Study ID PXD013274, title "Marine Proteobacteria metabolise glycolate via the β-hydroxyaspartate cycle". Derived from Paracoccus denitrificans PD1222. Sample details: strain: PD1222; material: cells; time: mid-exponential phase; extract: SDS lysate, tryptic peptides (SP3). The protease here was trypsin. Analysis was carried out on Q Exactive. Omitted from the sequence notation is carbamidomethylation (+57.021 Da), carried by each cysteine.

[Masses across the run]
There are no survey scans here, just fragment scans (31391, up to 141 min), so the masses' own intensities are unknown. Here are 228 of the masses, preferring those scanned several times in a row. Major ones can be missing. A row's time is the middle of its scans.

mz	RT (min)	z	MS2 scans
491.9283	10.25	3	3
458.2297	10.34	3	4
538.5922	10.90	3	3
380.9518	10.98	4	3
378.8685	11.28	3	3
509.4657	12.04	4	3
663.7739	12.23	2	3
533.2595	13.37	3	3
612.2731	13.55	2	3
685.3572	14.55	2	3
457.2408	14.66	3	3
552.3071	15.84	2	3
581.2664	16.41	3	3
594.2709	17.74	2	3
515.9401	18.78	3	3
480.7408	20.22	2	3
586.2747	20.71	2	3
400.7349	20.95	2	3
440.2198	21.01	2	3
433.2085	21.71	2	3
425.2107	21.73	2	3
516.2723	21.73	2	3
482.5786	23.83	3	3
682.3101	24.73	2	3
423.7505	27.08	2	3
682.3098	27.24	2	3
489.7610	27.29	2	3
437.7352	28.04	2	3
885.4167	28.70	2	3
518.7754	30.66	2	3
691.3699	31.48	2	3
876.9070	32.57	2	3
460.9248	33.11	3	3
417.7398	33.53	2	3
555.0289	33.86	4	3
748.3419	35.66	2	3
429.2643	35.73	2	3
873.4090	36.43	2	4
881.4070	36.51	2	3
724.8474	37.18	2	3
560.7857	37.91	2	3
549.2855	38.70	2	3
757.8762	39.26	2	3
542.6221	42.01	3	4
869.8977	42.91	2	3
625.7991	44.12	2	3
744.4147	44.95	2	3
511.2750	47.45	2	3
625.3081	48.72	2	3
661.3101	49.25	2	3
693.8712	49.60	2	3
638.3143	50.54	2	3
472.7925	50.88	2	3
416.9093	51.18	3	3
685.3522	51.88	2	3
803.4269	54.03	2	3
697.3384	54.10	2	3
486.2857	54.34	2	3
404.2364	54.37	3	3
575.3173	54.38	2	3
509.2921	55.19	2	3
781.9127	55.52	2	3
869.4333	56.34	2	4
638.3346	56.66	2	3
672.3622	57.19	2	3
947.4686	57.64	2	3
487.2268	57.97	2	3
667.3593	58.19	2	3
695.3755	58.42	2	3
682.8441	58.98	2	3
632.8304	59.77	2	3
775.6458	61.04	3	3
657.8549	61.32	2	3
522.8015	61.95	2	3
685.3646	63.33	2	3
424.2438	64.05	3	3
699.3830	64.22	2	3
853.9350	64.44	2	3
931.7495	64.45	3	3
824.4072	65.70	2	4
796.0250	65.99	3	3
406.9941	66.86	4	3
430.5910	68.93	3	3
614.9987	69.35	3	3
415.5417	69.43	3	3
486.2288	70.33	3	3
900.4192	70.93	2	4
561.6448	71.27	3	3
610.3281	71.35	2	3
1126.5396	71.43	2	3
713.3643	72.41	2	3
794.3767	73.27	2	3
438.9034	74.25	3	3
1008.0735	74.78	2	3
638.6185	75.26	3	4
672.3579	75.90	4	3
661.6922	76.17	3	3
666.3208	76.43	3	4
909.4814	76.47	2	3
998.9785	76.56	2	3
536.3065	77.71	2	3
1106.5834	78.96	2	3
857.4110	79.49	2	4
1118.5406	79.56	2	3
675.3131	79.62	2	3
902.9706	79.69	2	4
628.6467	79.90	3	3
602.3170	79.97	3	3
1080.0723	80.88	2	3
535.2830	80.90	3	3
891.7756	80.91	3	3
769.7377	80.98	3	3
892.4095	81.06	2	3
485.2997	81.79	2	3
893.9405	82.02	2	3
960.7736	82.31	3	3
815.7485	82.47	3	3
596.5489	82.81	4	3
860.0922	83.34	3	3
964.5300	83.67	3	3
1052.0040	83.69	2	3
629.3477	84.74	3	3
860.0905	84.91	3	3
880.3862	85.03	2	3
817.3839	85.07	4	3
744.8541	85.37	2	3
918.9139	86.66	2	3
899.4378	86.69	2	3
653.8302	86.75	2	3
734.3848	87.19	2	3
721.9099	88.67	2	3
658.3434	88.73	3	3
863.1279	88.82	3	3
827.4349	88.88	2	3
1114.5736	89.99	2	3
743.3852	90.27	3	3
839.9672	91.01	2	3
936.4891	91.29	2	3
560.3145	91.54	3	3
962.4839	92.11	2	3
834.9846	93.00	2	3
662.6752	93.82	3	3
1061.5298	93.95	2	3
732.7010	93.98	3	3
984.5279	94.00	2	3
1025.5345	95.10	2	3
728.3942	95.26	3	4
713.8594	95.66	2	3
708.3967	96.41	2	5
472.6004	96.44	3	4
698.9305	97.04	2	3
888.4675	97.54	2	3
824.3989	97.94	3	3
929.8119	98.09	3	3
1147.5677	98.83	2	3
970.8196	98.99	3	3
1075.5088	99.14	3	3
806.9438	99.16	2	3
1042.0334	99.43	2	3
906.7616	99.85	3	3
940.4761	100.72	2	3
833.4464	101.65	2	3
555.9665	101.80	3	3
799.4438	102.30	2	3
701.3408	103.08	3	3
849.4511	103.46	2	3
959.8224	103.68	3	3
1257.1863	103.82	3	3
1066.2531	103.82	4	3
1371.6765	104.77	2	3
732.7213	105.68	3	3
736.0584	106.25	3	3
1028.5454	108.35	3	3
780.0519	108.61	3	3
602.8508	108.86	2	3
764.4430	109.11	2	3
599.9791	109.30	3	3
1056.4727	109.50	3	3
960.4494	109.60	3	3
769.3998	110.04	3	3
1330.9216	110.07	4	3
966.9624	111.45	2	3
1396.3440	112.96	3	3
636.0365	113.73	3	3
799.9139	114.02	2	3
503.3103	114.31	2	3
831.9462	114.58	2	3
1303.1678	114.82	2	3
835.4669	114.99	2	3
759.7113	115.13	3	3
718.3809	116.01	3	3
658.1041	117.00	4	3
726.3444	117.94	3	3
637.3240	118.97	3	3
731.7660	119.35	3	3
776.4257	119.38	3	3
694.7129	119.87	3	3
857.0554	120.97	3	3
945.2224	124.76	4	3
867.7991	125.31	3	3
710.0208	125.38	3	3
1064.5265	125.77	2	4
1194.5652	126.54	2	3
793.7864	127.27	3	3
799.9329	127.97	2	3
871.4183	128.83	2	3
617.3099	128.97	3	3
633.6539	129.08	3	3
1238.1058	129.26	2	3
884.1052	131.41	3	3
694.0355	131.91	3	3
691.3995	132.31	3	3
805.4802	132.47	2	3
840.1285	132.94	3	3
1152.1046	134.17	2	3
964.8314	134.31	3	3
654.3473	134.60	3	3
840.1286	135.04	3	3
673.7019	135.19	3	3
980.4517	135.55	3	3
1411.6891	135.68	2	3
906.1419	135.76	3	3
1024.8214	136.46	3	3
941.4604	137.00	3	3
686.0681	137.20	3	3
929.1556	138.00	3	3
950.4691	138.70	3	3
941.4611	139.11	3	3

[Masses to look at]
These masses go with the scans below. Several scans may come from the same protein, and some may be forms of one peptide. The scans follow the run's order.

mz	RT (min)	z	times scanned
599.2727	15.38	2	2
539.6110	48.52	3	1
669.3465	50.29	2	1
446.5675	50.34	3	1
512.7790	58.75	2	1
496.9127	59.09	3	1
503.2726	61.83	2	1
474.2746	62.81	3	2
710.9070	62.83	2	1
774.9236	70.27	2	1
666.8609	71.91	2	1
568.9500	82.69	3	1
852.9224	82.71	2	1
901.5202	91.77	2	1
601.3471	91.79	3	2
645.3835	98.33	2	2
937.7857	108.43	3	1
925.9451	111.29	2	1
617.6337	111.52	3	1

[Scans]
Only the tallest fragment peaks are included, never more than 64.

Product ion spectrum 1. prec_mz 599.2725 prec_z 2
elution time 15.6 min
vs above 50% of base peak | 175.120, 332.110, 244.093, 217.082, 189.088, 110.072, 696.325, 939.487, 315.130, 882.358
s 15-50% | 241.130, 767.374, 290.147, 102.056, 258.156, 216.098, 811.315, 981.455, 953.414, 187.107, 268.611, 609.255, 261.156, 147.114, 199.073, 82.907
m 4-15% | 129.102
Putative peptide: SEDVAGYSQGGK [99%]
Fragment matches: [(147.114, "y1+"), (261.156, "y3+"), (696.325, "y7+"), (767.374, "y8+"), (981.455, "y10+"), (217.082, "b2+"), (332.110, "b3+"), (129.102, "y1-H2O+"), (187.107, "y2-NH3+"), (199.073, "b2-H2O+"), (189.088, "a2+"), (102.056, "E immonium")]

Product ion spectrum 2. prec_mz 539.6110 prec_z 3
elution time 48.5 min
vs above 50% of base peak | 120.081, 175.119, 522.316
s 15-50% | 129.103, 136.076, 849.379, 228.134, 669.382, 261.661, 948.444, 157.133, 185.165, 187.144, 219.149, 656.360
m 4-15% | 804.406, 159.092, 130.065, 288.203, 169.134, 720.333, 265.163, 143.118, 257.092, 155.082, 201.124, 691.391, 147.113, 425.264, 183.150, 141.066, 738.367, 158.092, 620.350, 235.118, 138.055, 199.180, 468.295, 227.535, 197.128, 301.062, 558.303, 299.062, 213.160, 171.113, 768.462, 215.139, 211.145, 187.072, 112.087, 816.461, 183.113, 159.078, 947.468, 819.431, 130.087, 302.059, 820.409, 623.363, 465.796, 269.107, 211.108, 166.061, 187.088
Putative peptide: KAGQGYDEVFPHLR [99%]
Fragment matches: [(175.119, "y1+"), (288.203, "y2+"), (425.264, "y3+"), (522.316, "y4+"), (261.661, "y4++"), (669.382, "y5+"), (720.333, "b7+"), (849.379, "b8+"), (948.444, "b9+"), (158.092, "y1-NH3+"), (183.113, "b2-NH3+"), (235.118, "int. PH"), (112.087, "R-NH3 immonium"), (120.081, "F immonium"), (136.076, "Y immonium")]

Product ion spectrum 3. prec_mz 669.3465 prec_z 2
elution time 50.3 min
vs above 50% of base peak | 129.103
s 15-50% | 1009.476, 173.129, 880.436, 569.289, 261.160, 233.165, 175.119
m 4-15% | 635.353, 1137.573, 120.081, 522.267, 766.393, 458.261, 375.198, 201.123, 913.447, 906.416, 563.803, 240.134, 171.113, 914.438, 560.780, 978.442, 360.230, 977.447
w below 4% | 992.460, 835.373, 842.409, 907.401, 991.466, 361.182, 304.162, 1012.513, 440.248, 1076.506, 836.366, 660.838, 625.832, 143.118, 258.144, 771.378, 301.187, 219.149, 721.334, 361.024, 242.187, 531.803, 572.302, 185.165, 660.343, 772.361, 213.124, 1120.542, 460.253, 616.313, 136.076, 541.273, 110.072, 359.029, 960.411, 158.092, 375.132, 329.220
Putative peptide: SLKENMLFAER [99%]
Fragment matches: [(175.119, "y1+"), (304.162, "y2+"), (375.198, "y3+"), (522.267, "y4+"), (635.353, "y5+"), (766.393, "y6+"), (880.436, "y7+"), (1009.476, "y8+"), (1137.573, "y9+"), (569.289, "y9++"), (625.832, "y10++"), (201.123, "b2+"), (329.220, "b3+"), (458.261, "b4+"), (572.302, "b5+"), (158.092, "y1-NH3+"), (991.466, "y8-H2O+"), (992.460, "y8-NH3+"), (1120.542, "y9-NH3+"), (560.780, "y9-NH3++"), (440.248, "b4-H2O+"), (173.129, "a2+"), (660.343, "p-H2O++"), (660.838, "p-NH3++"), (240.134, "int. KE-H2O"), (242.187, "int. LK"), (258.144, "int. KE"), (375.132, "int. ENM"), (120.081, "F immonium")]
Likely also present: LFVAANNM(ox)VGER (2+), giving b2+ 261.160, b3+ 360.230, y3+ 361.182, y4+ 460.253, y6+ 721.334, y7+ 835.373, y8+ 906.416, y9+ 977.447

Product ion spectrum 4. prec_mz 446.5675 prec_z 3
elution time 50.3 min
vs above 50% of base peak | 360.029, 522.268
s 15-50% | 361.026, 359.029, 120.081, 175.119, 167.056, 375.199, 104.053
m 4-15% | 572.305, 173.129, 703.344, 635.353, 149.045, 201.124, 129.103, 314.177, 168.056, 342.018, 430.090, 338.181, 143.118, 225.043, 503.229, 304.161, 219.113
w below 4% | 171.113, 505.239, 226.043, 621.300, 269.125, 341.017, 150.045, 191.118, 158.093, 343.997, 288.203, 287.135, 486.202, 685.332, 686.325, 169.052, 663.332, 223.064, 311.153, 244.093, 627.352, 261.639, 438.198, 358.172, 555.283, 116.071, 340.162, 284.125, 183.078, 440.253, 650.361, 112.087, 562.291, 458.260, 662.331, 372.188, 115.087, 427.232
Same neutral mass as scan 3, in a different charge state and at about the same time. Recurring here: that scan's b2+, b4+, b5+, y1+, y2+, y3+, y4+ and y5+.
Putative peptide: SLKENMLFAER [99%]
Fragment matches: [(175.119, "y1+"), (304.161, "y2+"), (375.199, "y3+"), (522.268, "y4+"), (261.639, "y4++"), (635.353, "y5+"), (505.239, "y8++"), (201.124, "b2+"), (458.260, "b4+"), (572.305, "b5+"), (703.344, "b6+"), (158.093, "y1-NH3+"), (287.135, "y2-NH3+"), (358.172, "y3-NH3+"), (440.253, "b4-H2O+"), (555.283, "b5-NH3+"), (685.332, "b6-H2O+"), (686.325, "b6-NH3+"), (173.129, "a2+"), (372.188, "int. KEN"), (503.229, "int. KENM"), (104.053, "M immonium"), (112.087, "R-NH3 immonium"), (120.081, "F immonium")]

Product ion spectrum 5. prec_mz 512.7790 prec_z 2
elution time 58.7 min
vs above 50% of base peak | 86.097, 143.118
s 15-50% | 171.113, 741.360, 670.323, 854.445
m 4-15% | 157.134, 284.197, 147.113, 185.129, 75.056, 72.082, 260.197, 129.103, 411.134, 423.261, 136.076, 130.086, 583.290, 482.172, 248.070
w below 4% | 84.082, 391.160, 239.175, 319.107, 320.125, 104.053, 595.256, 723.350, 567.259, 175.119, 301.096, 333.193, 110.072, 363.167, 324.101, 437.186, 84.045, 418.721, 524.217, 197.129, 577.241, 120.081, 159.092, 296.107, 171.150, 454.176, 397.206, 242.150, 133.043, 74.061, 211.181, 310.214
Putative peptide: GILASCYLK [99%]
Fragment matches: [(147.113, "y1+"), (260.197, "y2+"), (423.261, "y3+"), (583.290, "y4+"), (670.323, "y5+"), (741.360, "y6+"), (854.445, "y7+"), (171.113, "b2+"), (284.197, "b3+"), (129.103, "y1-H2O+"), (130.086, "y1-NH3+"), (723.350, "y6-H2O+"), (418.721, "y7-H2O++"), (143.118, "a2+"), (157.134, "int. LA-CO"), (185.129, "int. LA"), (248.070, "int. SC"), (296.107, "int. CY-CO"), (301.096, "int. ASC-H2O"), (319.107, "int. ASC"), (324.101, "int. CY"), (411.134, "int. SCY"), (437.186, "int. CYL"), (482.172, "int. ASCY"), (524.217, "int. SCYL"), (84.082, "K-NH3 immonium"), (86.097, "L/I immonium"), (133.043, "C(cam) immonium"), (136.076, "Y immonium")]

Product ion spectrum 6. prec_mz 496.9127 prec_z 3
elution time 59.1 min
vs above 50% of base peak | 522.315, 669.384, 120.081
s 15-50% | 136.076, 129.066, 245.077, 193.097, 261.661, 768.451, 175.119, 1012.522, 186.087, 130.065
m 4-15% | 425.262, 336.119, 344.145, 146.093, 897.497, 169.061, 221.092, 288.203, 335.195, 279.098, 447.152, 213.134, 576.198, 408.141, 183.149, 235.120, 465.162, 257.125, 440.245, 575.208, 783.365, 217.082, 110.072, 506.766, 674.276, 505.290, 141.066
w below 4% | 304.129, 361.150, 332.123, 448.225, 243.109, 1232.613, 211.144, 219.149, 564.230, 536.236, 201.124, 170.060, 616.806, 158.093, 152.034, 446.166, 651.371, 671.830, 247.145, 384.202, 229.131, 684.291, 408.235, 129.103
Relative to scan 2, this peptide measures about 128.09 Da lighter. Recurring here: that scan's y1+, y2+, y3+, y4+, y4++ and y5+.
Putative peptide: AGQGYDEVFPHLR [99%]
Fragment matches: [(175.119, "y1+"), (288.203, "y2+"), (425.262, "y3+"), (213.134, "y3++"), (522.315, "y4+"), (261.661, "y4++"), (669.384, "y5+"), (335.195, "y5++"), (768.451, "y6+"), (897.497, "y7+"), (1012.522, "y8+"), (506.766, "y8++"), (1232.613, "y10+"), (616.806, "y10++"), (129.066, "b2+"), (257.125, "b3+"), (158.093, "y1-NH3+"), (408.235, "y3-NH3+"), (505.290, "y4-NH3+"), (440.245, "y7-H2O++"), (671.830, "y11-H2O++"), (575.208, "b6-NH3+"), (229.131, "a3+"), (186.087, "int. GQ"), (193.097, "int. GY-CO"), (217.082, "int. DE-CO"), (219.149, "int. VF-CO"), (221.092, "int. GY"), (235.120, "int. PH"), (243.109, "int. GQG"), (245.077, "int. DE"), (247.145, "int. VF"), (279.098, "int. YD"), (336.119, "int. GYD"), (344.145, "int. DEV"), (408.141, "int. YDE"), (465.162, "int. GYDE"), (110.072, "H immonium"), (120.081, "F immonium"), (136.076, "Y immonium")]

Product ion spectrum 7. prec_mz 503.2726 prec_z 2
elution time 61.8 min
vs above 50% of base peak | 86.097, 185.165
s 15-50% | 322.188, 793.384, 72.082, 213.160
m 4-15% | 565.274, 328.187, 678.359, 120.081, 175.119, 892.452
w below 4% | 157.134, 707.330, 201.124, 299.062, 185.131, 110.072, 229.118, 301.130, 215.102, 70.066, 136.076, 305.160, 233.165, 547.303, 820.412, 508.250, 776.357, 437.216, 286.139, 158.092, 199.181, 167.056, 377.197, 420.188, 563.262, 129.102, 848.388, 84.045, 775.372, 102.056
Putative peptide: IVDLGADFR [99%]
Fragment matches: [(175.119, "y1+"), (322.188, "y2+"), (437.216, "y3+"), (508.250, "y4+"), (565.274, "y5+"), (678.359, "y6+"), (793.384, "y7+"), (892.452, "y8+"), (213.160, "b2+"), (328.187, "b3+"), (158.092, "y1-NH3+"), (305.160, "y2-NH3+"), (420.188, "y3-NH3+"), (775.372, "y7-H2O+"), (776.357, "y7-NH3+"), (185.165, "a2+"), (201.124, "int. DL-CO"), (215.102, "int. VD"), (229.118, "int. DL"), (286.139, "int. DLG"), (72.082, "V immonium"), (86.097, "L/I immonium"), (120.081, "F immonium")]

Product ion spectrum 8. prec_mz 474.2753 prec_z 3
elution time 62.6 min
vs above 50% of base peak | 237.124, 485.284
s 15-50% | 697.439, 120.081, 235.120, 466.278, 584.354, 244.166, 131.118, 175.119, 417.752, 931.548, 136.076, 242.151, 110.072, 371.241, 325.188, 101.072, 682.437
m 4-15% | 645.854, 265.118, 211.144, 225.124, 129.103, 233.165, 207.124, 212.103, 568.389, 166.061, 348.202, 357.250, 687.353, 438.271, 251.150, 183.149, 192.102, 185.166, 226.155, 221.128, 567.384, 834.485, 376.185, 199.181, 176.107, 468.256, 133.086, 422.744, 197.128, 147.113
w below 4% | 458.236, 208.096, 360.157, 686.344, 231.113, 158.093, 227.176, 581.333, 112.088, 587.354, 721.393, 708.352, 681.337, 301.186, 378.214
Putative peptide: IQFTPHLVPVNR [99%]
Fragment matches: [(175.119, "y1+"), (485.284, "y4+"), (584.354, "y5+"), (697.439, "y6+"), (417.752, "y7++"), (931.548, "y8+"), (466.278, "y8++"), (242.151, "b2+"), (158.093, "y1-NH3+"), (468.256, "y4-NH3+"), (581.333, "y10-H2O++"), (645.854, "y11-NH3++"), (225.124, "b2-NH3+"), (197.128, "int. VP"), (207.124, "int. PH-CO"), (235.120, "int. PH"), (251.150, "int. HL"), (348.202, "int. PHL"), (101.072, "Q immonium"), (110.072, "H immonium"), (112.088, "R-NH3 immonium"), (120.081, "F immonium")]

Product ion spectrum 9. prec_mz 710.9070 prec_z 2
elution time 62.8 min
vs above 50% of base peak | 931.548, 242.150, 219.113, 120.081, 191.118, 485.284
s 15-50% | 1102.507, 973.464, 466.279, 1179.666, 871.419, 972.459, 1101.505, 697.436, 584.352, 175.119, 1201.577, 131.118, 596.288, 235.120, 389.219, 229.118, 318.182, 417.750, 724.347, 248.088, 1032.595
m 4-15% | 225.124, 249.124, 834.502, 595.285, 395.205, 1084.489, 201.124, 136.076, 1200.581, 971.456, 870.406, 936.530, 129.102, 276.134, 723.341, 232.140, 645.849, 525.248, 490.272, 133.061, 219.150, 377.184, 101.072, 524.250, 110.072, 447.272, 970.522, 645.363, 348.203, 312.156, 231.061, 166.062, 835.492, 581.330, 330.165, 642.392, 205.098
The same neutral mass as scan 8, in a different charge state and at about the same time. The peaks in common include scan 8's b2+, y1+, y4+, y5+, y6+, y7++, y8+ and y8++.
Putative peptide: IQFTPHLVPVNR [99%]
Fragment matches: [(175.119, "y1+"), (485.284, "y4+"), (584.352, "y5+"), (697.436, "y6+"), (834.502, "y7+"), (417.750, "y7++"), (931.548, "y8+"), (466.279, "y8++"), (1032.595, "y9+"), (1179.666, "y10+"), (242.150, "b2+"), (389.219, "b3+"), (490.272, "b4+"), (936.530, "b8+"), (581.330, "y10-H2O++"), (645.363, "y11-H2O++"), (645.849, "y11-NH3++"), (225.124, "b2-NH3+"), (235.120, "int. PH"), (249.124, "int. FT"), (276.134, "int. QF"), (348.203, "int. PHL"), (377.184, "int. QFT"), (447.272, "int. PHLV"), (101.072, "Q immonium"), (110.072, "H immonium"), (120.081, "F immonium")]
Likely also present: AFVETFQAEYGR (2+), giving b2+ 219.113, y2+ 232.140, b3+ 318.182, y3+ 395.205, y4+ 524.250, y5+ 595.285, y6+ 723.341, y7+ 870.406, y8+ 971.456

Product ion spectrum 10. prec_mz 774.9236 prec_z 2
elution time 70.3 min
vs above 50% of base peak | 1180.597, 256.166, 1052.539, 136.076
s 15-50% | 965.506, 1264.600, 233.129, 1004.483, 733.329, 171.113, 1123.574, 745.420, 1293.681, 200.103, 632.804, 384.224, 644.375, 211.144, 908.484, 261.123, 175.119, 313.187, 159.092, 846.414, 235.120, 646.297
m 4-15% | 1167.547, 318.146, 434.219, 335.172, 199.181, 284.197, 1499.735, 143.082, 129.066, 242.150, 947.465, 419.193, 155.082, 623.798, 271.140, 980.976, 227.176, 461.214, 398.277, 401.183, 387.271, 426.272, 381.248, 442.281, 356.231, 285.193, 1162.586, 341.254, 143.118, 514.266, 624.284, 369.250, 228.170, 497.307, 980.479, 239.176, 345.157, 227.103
Putative peptide: AAILGASGYTGAELVR [99%]
Fragment matches: [(175.119, "y1+"), (387.271, "y3+"), (644.375, "y6+"), (745.420, "y7+"), (908.484, "y8+"), (965.506, "y9+"), (1052.539, "y10+"), (1123.574, "y11+"), (1180.597, "y12+"), (1293.681, "y13+"), (143.082, "b2+"), (256.166, "b3+"), (369.250, "b4+"), (426.272, "b5+"), (497.307, "b6+"), (1162.586, "b13+"), (228.170, "a3+"), (341.254, "a4+"), (398.277, "a5+"), (129.066, "int. GA"), (143.118, "int. LG-CO"), (171.113, "int. LG"), (199.181, "int. IL-CO"), (227.176, "int. IL"), (242.150, "int. LGA"), (284.197, "int. ILG"), (136.076, "Y immonium")]

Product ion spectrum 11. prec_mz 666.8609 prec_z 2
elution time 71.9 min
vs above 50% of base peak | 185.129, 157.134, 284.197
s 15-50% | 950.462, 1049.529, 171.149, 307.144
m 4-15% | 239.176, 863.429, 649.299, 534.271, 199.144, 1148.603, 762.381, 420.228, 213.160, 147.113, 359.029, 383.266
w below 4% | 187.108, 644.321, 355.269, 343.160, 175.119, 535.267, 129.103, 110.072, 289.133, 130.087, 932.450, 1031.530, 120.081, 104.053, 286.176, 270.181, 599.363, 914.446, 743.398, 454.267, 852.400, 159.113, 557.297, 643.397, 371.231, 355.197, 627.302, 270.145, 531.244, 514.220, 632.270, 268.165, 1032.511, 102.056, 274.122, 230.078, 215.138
Putative peptide: ALVVSTLDNLCK [99%]
Fragment matches: [(147.113, "y1+"), (307.144, "y2+"), (420.228, "y3+"), (534.271, "y4+"), (649.299, "y5+"), (762.381, "y6+"), (863.429, "y7+"), (950.462, "y8+"), (1049.529, "y9+"), (1148.603, "y10+"), (185.129, "b2+"), (284.197, "b3+"), (383.266, "b4+"), (129.103, "y1-H2O+"), (130.087, "y1-NH3+"), (289.133, "y2-H2O+"), (632.270, "y5-NH3+"), (932.450, "y8-H2O+"), (1032.511, "y9-NH3+"), (157.134, "a2+"), (355.269, "a4+"), (159.113, "int. VS-CO"), (171.149, "int. VV-CO"), (187.108, "int. VS"), (199.144, "int. VV"), (213.160, "int. LV"), (215.138, "int. TL"), (230.078, "int. DN"), (268.165, "int. VVS-H2O"), (274.122, "int. LC"), (286.176, "int. VVS"), (343.160, "int. LDN")]

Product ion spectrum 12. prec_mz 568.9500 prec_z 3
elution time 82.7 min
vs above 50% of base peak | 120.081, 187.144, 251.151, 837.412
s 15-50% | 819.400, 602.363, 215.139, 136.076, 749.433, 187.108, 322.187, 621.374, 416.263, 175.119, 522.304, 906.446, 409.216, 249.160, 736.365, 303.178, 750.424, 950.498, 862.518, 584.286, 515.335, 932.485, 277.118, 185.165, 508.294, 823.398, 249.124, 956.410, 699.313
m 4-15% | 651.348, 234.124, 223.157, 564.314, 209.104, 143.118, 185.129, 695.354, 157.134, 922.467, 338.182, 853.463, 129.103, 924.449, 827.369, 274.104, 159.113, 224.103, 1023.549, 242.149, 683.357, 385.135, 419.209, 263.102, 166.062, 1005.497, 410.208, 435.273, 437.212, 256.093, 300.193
Putative peptide: HLGEFDQEFSVLAGR [99%]
Fragment matches: [(175.119, "y1+"), (303.178, "y3+"), (416.263, "y4+"), (515.335, "y5+"), (602.363, "y6+"), (749.433, "y7+"), (251.151, "b2+"), (437.212, "b4+"), (584.286, "b5+"), (699.313, "b6+"), (827.369, "b7+"), (956.410, "b8+"), (419.209, "b4-H2O+"), (223.157, "a2+"), (242.149, "int. LAG"), (300.193, "int. SVL"), (120.081, "F immonium")]

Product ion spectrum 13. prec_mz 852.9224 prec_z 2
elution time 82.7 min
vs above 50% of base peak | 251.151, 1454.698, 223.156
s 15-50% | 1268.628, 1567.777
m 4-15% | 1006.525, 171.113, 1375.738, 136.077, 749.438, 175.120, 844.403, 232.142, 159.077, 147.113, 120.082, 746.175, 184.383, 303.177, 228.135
The same neutral mass as scan 12, at another charge and at about the same time. Shared peaks include scan 12's b2+, y1+, y3+ and y7+.
Putative peptide: HLGEFDQEFSVLAGR [99%]
Fragment matches: [(175.120, "y1+"), (232.142, "y2+"), (303.177, "y3+"), (749.438, "y7+"), (1006.525, "y9+"), (1268.628, "y11+"), (1454.698, "y13+"), (1567.777, "y14+"), (251.151, "b2+"), (223.156, "a2+"), (844.403, "p-NH3++"), (171.113, "int. LG"), (120.082, "F immonium")]

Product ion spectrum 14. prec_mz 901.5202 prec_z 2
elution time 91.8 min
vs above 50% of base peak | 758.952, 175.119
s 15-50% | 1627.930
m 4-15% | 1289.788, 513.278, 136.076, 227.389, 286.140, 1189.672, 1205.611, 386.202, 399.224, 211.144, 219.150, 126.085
Putative peptide: LGDARPGPQALLPILDR [90%]
Fragment matches: [(175.119, "y1+"), (758.952, "y14++"), (286.140, "b3+"), (513.278, "b5+"), (1189.672, "b12+"), (1627.930, "b16+"), (386.202, "y3-NH3+"), (211.144, "int. LP")]

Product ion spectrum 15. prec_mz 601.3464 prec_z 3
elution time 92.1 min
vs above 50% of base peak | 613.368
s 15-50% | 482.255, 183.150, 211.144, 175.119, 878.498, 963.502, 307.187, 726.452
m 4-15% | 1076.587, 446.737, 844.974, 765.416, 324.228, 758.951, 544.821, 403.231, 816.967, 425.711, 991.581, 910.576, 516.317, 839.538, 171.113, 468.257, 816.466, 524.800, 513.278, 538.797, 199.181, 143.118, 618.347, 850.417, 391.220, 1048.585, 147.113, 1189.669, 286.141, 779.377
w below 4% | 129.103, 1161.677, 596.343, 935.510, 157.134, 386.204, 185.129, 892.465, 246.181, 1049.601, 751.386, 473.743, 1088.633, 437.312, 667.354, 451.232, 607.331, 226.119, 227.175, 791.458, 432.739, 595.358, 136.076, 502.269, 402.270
The same neutral mass as scan 14, at another charge and at about the same time. Shared peaks include scan 14's b3+, b5+, b12+, y1+ and y14++.
Putative peptide: LGDARPGPQALLPILDR [99%]
Fragment matches: [(175.119, "y1+"), (403.231, "y3+"), (516.317, "y4+"), (613.368, "y5+"), (307.187, "y5++"), (726.452, "y6+"), (839.538, "y7+"), (910.576, "y8+"), (758.951, "y14++"), (816.466, "y15++"), (844.974, "y16++"), (171.113, "b2+"), (286.141, "b3+"), (513.278, "b5+"), (667.354, "b7+"), (892.465, "b9+"), (446.737, "b9++"), (963.502, "b10+"), (482.255, "b10++"), (1076.587, "b11+"), (538.797, "b11++"), (1189.669, "b12+"), (386.204, "y3-NH3+"), (595.358, "y5-H2O+"), (596.343, "y5-NH3+"), (473.743, "b10-NH3++"), (143.118, "a2+"), (935.510, "a10+"), (1048.585, "a11+"), (1161.677, "a12+"), (157.134, "int. AL-CO"), (183.150, "int. LP-CO"), (185.129, "int. AL"), (199.181, "int. LL-CO"), (211.144, "int. LP"), (226.119, "int. PQ"), (227.175, "int. LL"), (324.228, "int. LLP"), (437.312, "int. LLPI"), (451.232, "int. PGPQA"), (816.967, "y15++ isotope")]

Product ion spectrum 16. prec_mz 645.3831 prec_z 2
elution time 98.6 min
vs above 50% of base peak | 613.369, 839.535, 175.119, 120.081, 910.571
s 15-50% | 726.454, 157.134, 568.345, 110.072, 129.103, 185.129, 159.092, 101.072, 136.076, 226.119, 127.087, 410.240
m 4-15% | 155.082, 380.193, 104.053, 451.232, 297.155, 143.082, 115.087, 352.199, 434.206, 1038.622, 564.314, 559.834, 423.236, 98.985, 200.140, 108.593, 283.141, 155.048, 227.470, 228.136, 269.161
Compared with scan 15, this peptide measures about 512.27 Da lighter. Recurring here: scan 15's y1+, y5+, y6+, y7+ and y8+. Moved by the same mass: that scan's b9+ to 380.193 (b4+ here), b10+ to 451.232 (b5+ here), b11+ to 564.314 (b6+ here).
Putative peptide: PGPQALLPILDR [99%]
Fragment matches: [(175.119, "y1+"), (613.369, "y5+"), (726.454, "y6+"), (839.535, "y7+"), (910.571, "y8+"), (1038.622, "y9+"), (568.345, "y10++"), (155.082, "b2+"), (380.193, "b4+"), (451.232, "b5+"), (564.314, "b6+"), (559.834, "y10-NH3++"), (434.206, "b5-NH3+"), (127.087, "a2+"), (352.199, "a4+"), (423.236, "a5+"), (157.134, "int. AL-CO"), (185.129, "int. AL"), (226.119, "int. PQ"), (283.141, "int. GPQ"), (297.155, "int. PQA"), (410.240, "int. PQAL"), (101.072, "Q immonium")]

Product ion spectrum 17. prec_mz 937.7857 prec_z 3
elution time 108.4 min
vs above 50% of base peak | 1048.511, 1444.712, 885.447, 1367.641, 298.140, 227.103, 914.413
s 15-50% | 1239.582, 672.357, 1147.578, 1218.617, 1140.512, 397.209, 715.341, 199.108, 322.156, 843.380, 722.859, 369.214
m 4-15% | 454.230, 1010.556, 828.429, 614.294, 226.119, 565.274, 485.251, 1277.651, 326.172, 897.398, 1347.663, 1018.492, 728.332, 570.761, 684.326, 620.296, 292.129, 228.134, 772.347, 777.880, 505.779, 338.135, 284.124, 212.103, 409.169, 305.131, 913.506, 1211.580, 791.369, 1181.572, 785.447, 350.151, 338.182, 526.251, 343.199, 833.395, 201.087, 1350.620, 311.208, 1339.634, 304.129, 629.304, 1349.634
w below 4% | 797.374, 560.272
Putative peptide: WYGLDHAAPEVQPEAVYGLTEFYR [99%]
Fragment matches: [(338.182, "y2+"), (485.251, "y3+"), (614.294, "y4+"), (715.341, "y5+"), (828.429, "y6+"), (885.447, "y7+"), (1048.511, "y8+"), (1147.578, "y9+"), (1218.617, "y10+"), (1347.663, "y11+"), (1444.712, "y12+"), (722.859, "y12++"), (350.151, "b2+"), (772.347, "b6+"), (843.380, "b7+"), (914.413, "b8+"), (1140.512, "b10+"), (570.761, "b10++"), (1239.582, "b11+"), (620.296, "b11++"), (1367.641, "b12+"), (684.326, "b12++"), (797.374, "b14++"), (777.880, "y13-H2O++"), (1349.634, "b12-H2O+"), (1350.620, "b12-NH3+"), (322.156, "a2+"), (1211.580, "a11+"), (199.108, "int. PE-CO"), (201.087, "int. EA"), (226.119, "int. QP"), (227.103, "int. PE"), (228.134, "int. VQ"), (298.140, "int. APE"), (326.172, "int. PEV"), (397.209, "int. APEV"), (454.230, "int. PEVQ"), (560.272, "int. PEAVY")]

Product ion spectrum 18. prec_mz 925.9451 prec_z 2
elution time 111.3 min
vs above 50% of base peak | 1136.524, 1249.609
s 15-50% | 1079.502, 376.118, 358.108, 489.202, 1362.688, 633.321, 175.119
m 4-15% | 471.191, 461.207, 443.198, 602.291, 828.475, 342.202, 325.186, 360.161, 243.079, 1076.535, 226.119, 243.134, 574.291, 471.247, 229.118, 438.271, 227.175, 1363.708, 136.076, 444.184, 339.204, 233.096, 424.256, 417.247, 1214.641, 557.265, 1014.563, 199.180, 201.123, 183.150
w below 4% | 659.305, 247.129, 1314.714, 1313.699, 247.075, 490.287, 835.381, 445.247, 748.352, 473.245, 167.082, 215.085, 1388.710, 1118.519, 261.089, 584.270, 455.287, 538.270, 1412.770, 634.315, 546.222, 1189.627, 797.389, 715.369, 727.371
Putative peptide: EMDLILGPFSDSELER [99%]
Fragment matches: [(175.119, "y1+"), (417.247, "y3+"), (633.321, "y5+"), (748.352, "y6+"), (835.381, "y7+"), (1079.502, "y9+"), (1136.524, "y10+"), (1249.609, "y11+"), (1362.688, "y12+"), (261.089, "b2+"), (376.118, "b3+"), (489.202, "b4+"), (602.291, "b5+"), (715.369, "b6+"), (1118.519, "y10-H2O+"), (243.079, "b2-H2O+"), (358.108, "b3-H2O+"), (471.191, "b4-H2O+"), (584.270, "b5-H2O+"), (233.096, "a2+"), (461.207, "a4+"), (574.291, "a5+"), (199.180, "int. LI-CO"), (201.123, "int. DL-CO"), (227.175, "int. LI"), (229.118, "int. DL"), (243.134, "int. EL"), (247.075, "int. MD"), (342.202, "int. DLI"), (360.161, "int. MDL"), (455.287, "int. DLIL"), (473.245, "int. MDLI")]
Likely also present: LPQVVVEAWPQITEIK (2+), giving b3+ 339.204, b4+ 438.271, y4+ 490.287, y8+ 1014.563, y10+ 1214.641

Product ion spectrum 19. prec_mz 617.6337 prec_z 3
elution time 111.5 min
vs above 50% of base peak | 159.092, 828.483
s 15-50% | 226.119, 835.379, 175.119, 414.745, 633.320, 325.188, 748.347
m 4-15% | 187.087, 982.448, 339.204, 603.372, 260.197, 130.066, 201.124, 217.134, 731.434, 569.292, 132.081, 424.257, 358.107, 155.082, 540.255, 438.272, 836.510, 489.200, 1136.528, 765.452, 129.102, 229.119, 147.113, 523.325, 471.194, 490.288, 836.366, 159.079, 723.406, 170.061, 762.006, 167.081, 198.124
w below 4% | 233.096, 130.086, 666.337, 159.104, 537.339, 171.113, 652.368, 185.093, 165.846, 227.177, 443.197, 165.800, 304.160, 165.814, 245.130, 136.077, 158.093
Same neutral mass as scan 18, at another charge and at about the same time. Recurring here: that scan's b4+, y1+, y5+, y6+, y7+ and y10+.
Putative peptide: EMDLILGPFSDSELER [99%]
Fragment matches: [(175.119, "y1+"), (304.160, "y2+"), (633.320, "y5+"), (748.347, "y6+"), (835.379, "y7+"), (982.448, "y8+"), (540.255, "y9++"), (1136.528, "y10+"), (489.200, "b4+"), (158.093, "y1-NH3+"), (358.107, "b3-H2O+"), (471.194, "b4-H2O+"), (233.096, "a2+")]
Likely also present: LPQVVVEAWPQITEIK (3+), giving y1+ 147.113, y2+ 260.197, b3+ 339.204, b4+ 438.272, y4+ 490.288, b5+ 537.339, y5+ 603.372, y6+ 731.434, b7+ 765.452, y7+ 828.483

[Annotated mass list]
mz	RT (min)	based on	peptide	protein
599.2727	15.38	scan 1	SEDVAGYSQGGK	argC
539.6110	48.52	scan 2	KAGQGYDEVFPHLR	argC
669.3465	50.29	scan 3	SLKENMLFAER	argC
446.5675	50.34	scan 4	SLKENMLFAER	argC
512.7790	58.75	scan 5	GILASCYLK	argC
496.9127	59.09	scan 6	AGQGYDEVFPHLR	argC
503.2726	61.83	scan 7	IVDLGADFR	argC
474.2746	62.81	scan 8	IQFTPHLVPVNR	argC
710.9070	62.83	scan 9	IQFTPHLVPVNR	argC
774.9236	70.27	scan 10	AAILGASGYTGAELVR	argC
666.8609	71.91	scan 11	ALVVSTLDNLCK	argC
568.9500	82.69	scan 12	HLGEFDQEFSVLAGR	argC
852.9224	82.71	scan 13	HLGEFDQEFSVLAGR	argC
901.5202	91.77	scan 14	LGDARPGPQALLPILDR	FAD assembly factor SdhE (A1B0K4)
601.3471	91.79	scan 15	LGDARPGPQALLPILDR	FAD assembly factor SdhE (A1B0K4)
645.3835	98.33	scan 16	PGPQALLPILDR	FAD assembly factor SdhE (A1B0K4)
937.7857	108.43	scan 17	WYGLDHAAPEVQPEAVYGLTEFYR	argC
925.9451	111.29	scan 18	EMDLILGPFSDSELER	FAD assembly factor SdhE (A1B0K4)
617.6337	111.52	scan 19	EMDLILGPFSDSELER	FAD assembly factor SdhE (A1B0K4)

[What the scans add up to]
- Scans 1, 2, 3, 4, 5, 6, 7, 8, 9, 10, 11, 12, 13 and 17: 11 peptides of N-acetyl-gamma-glutamyl-phosphate reductase (argC, A1B2K9). These scans cover residues 5-20, 38-51, 94-102, 112-135, 186-208, 211-225, 229-249 and 302-313 of its 342 residues.
- Scans 14, 15, 16, 18 and 19: 3 peptides of FAD assembly factor SdhE (Pden_0937, A1B0K4). These scans cover residues 10-25 and 53-69 of its 81 residues.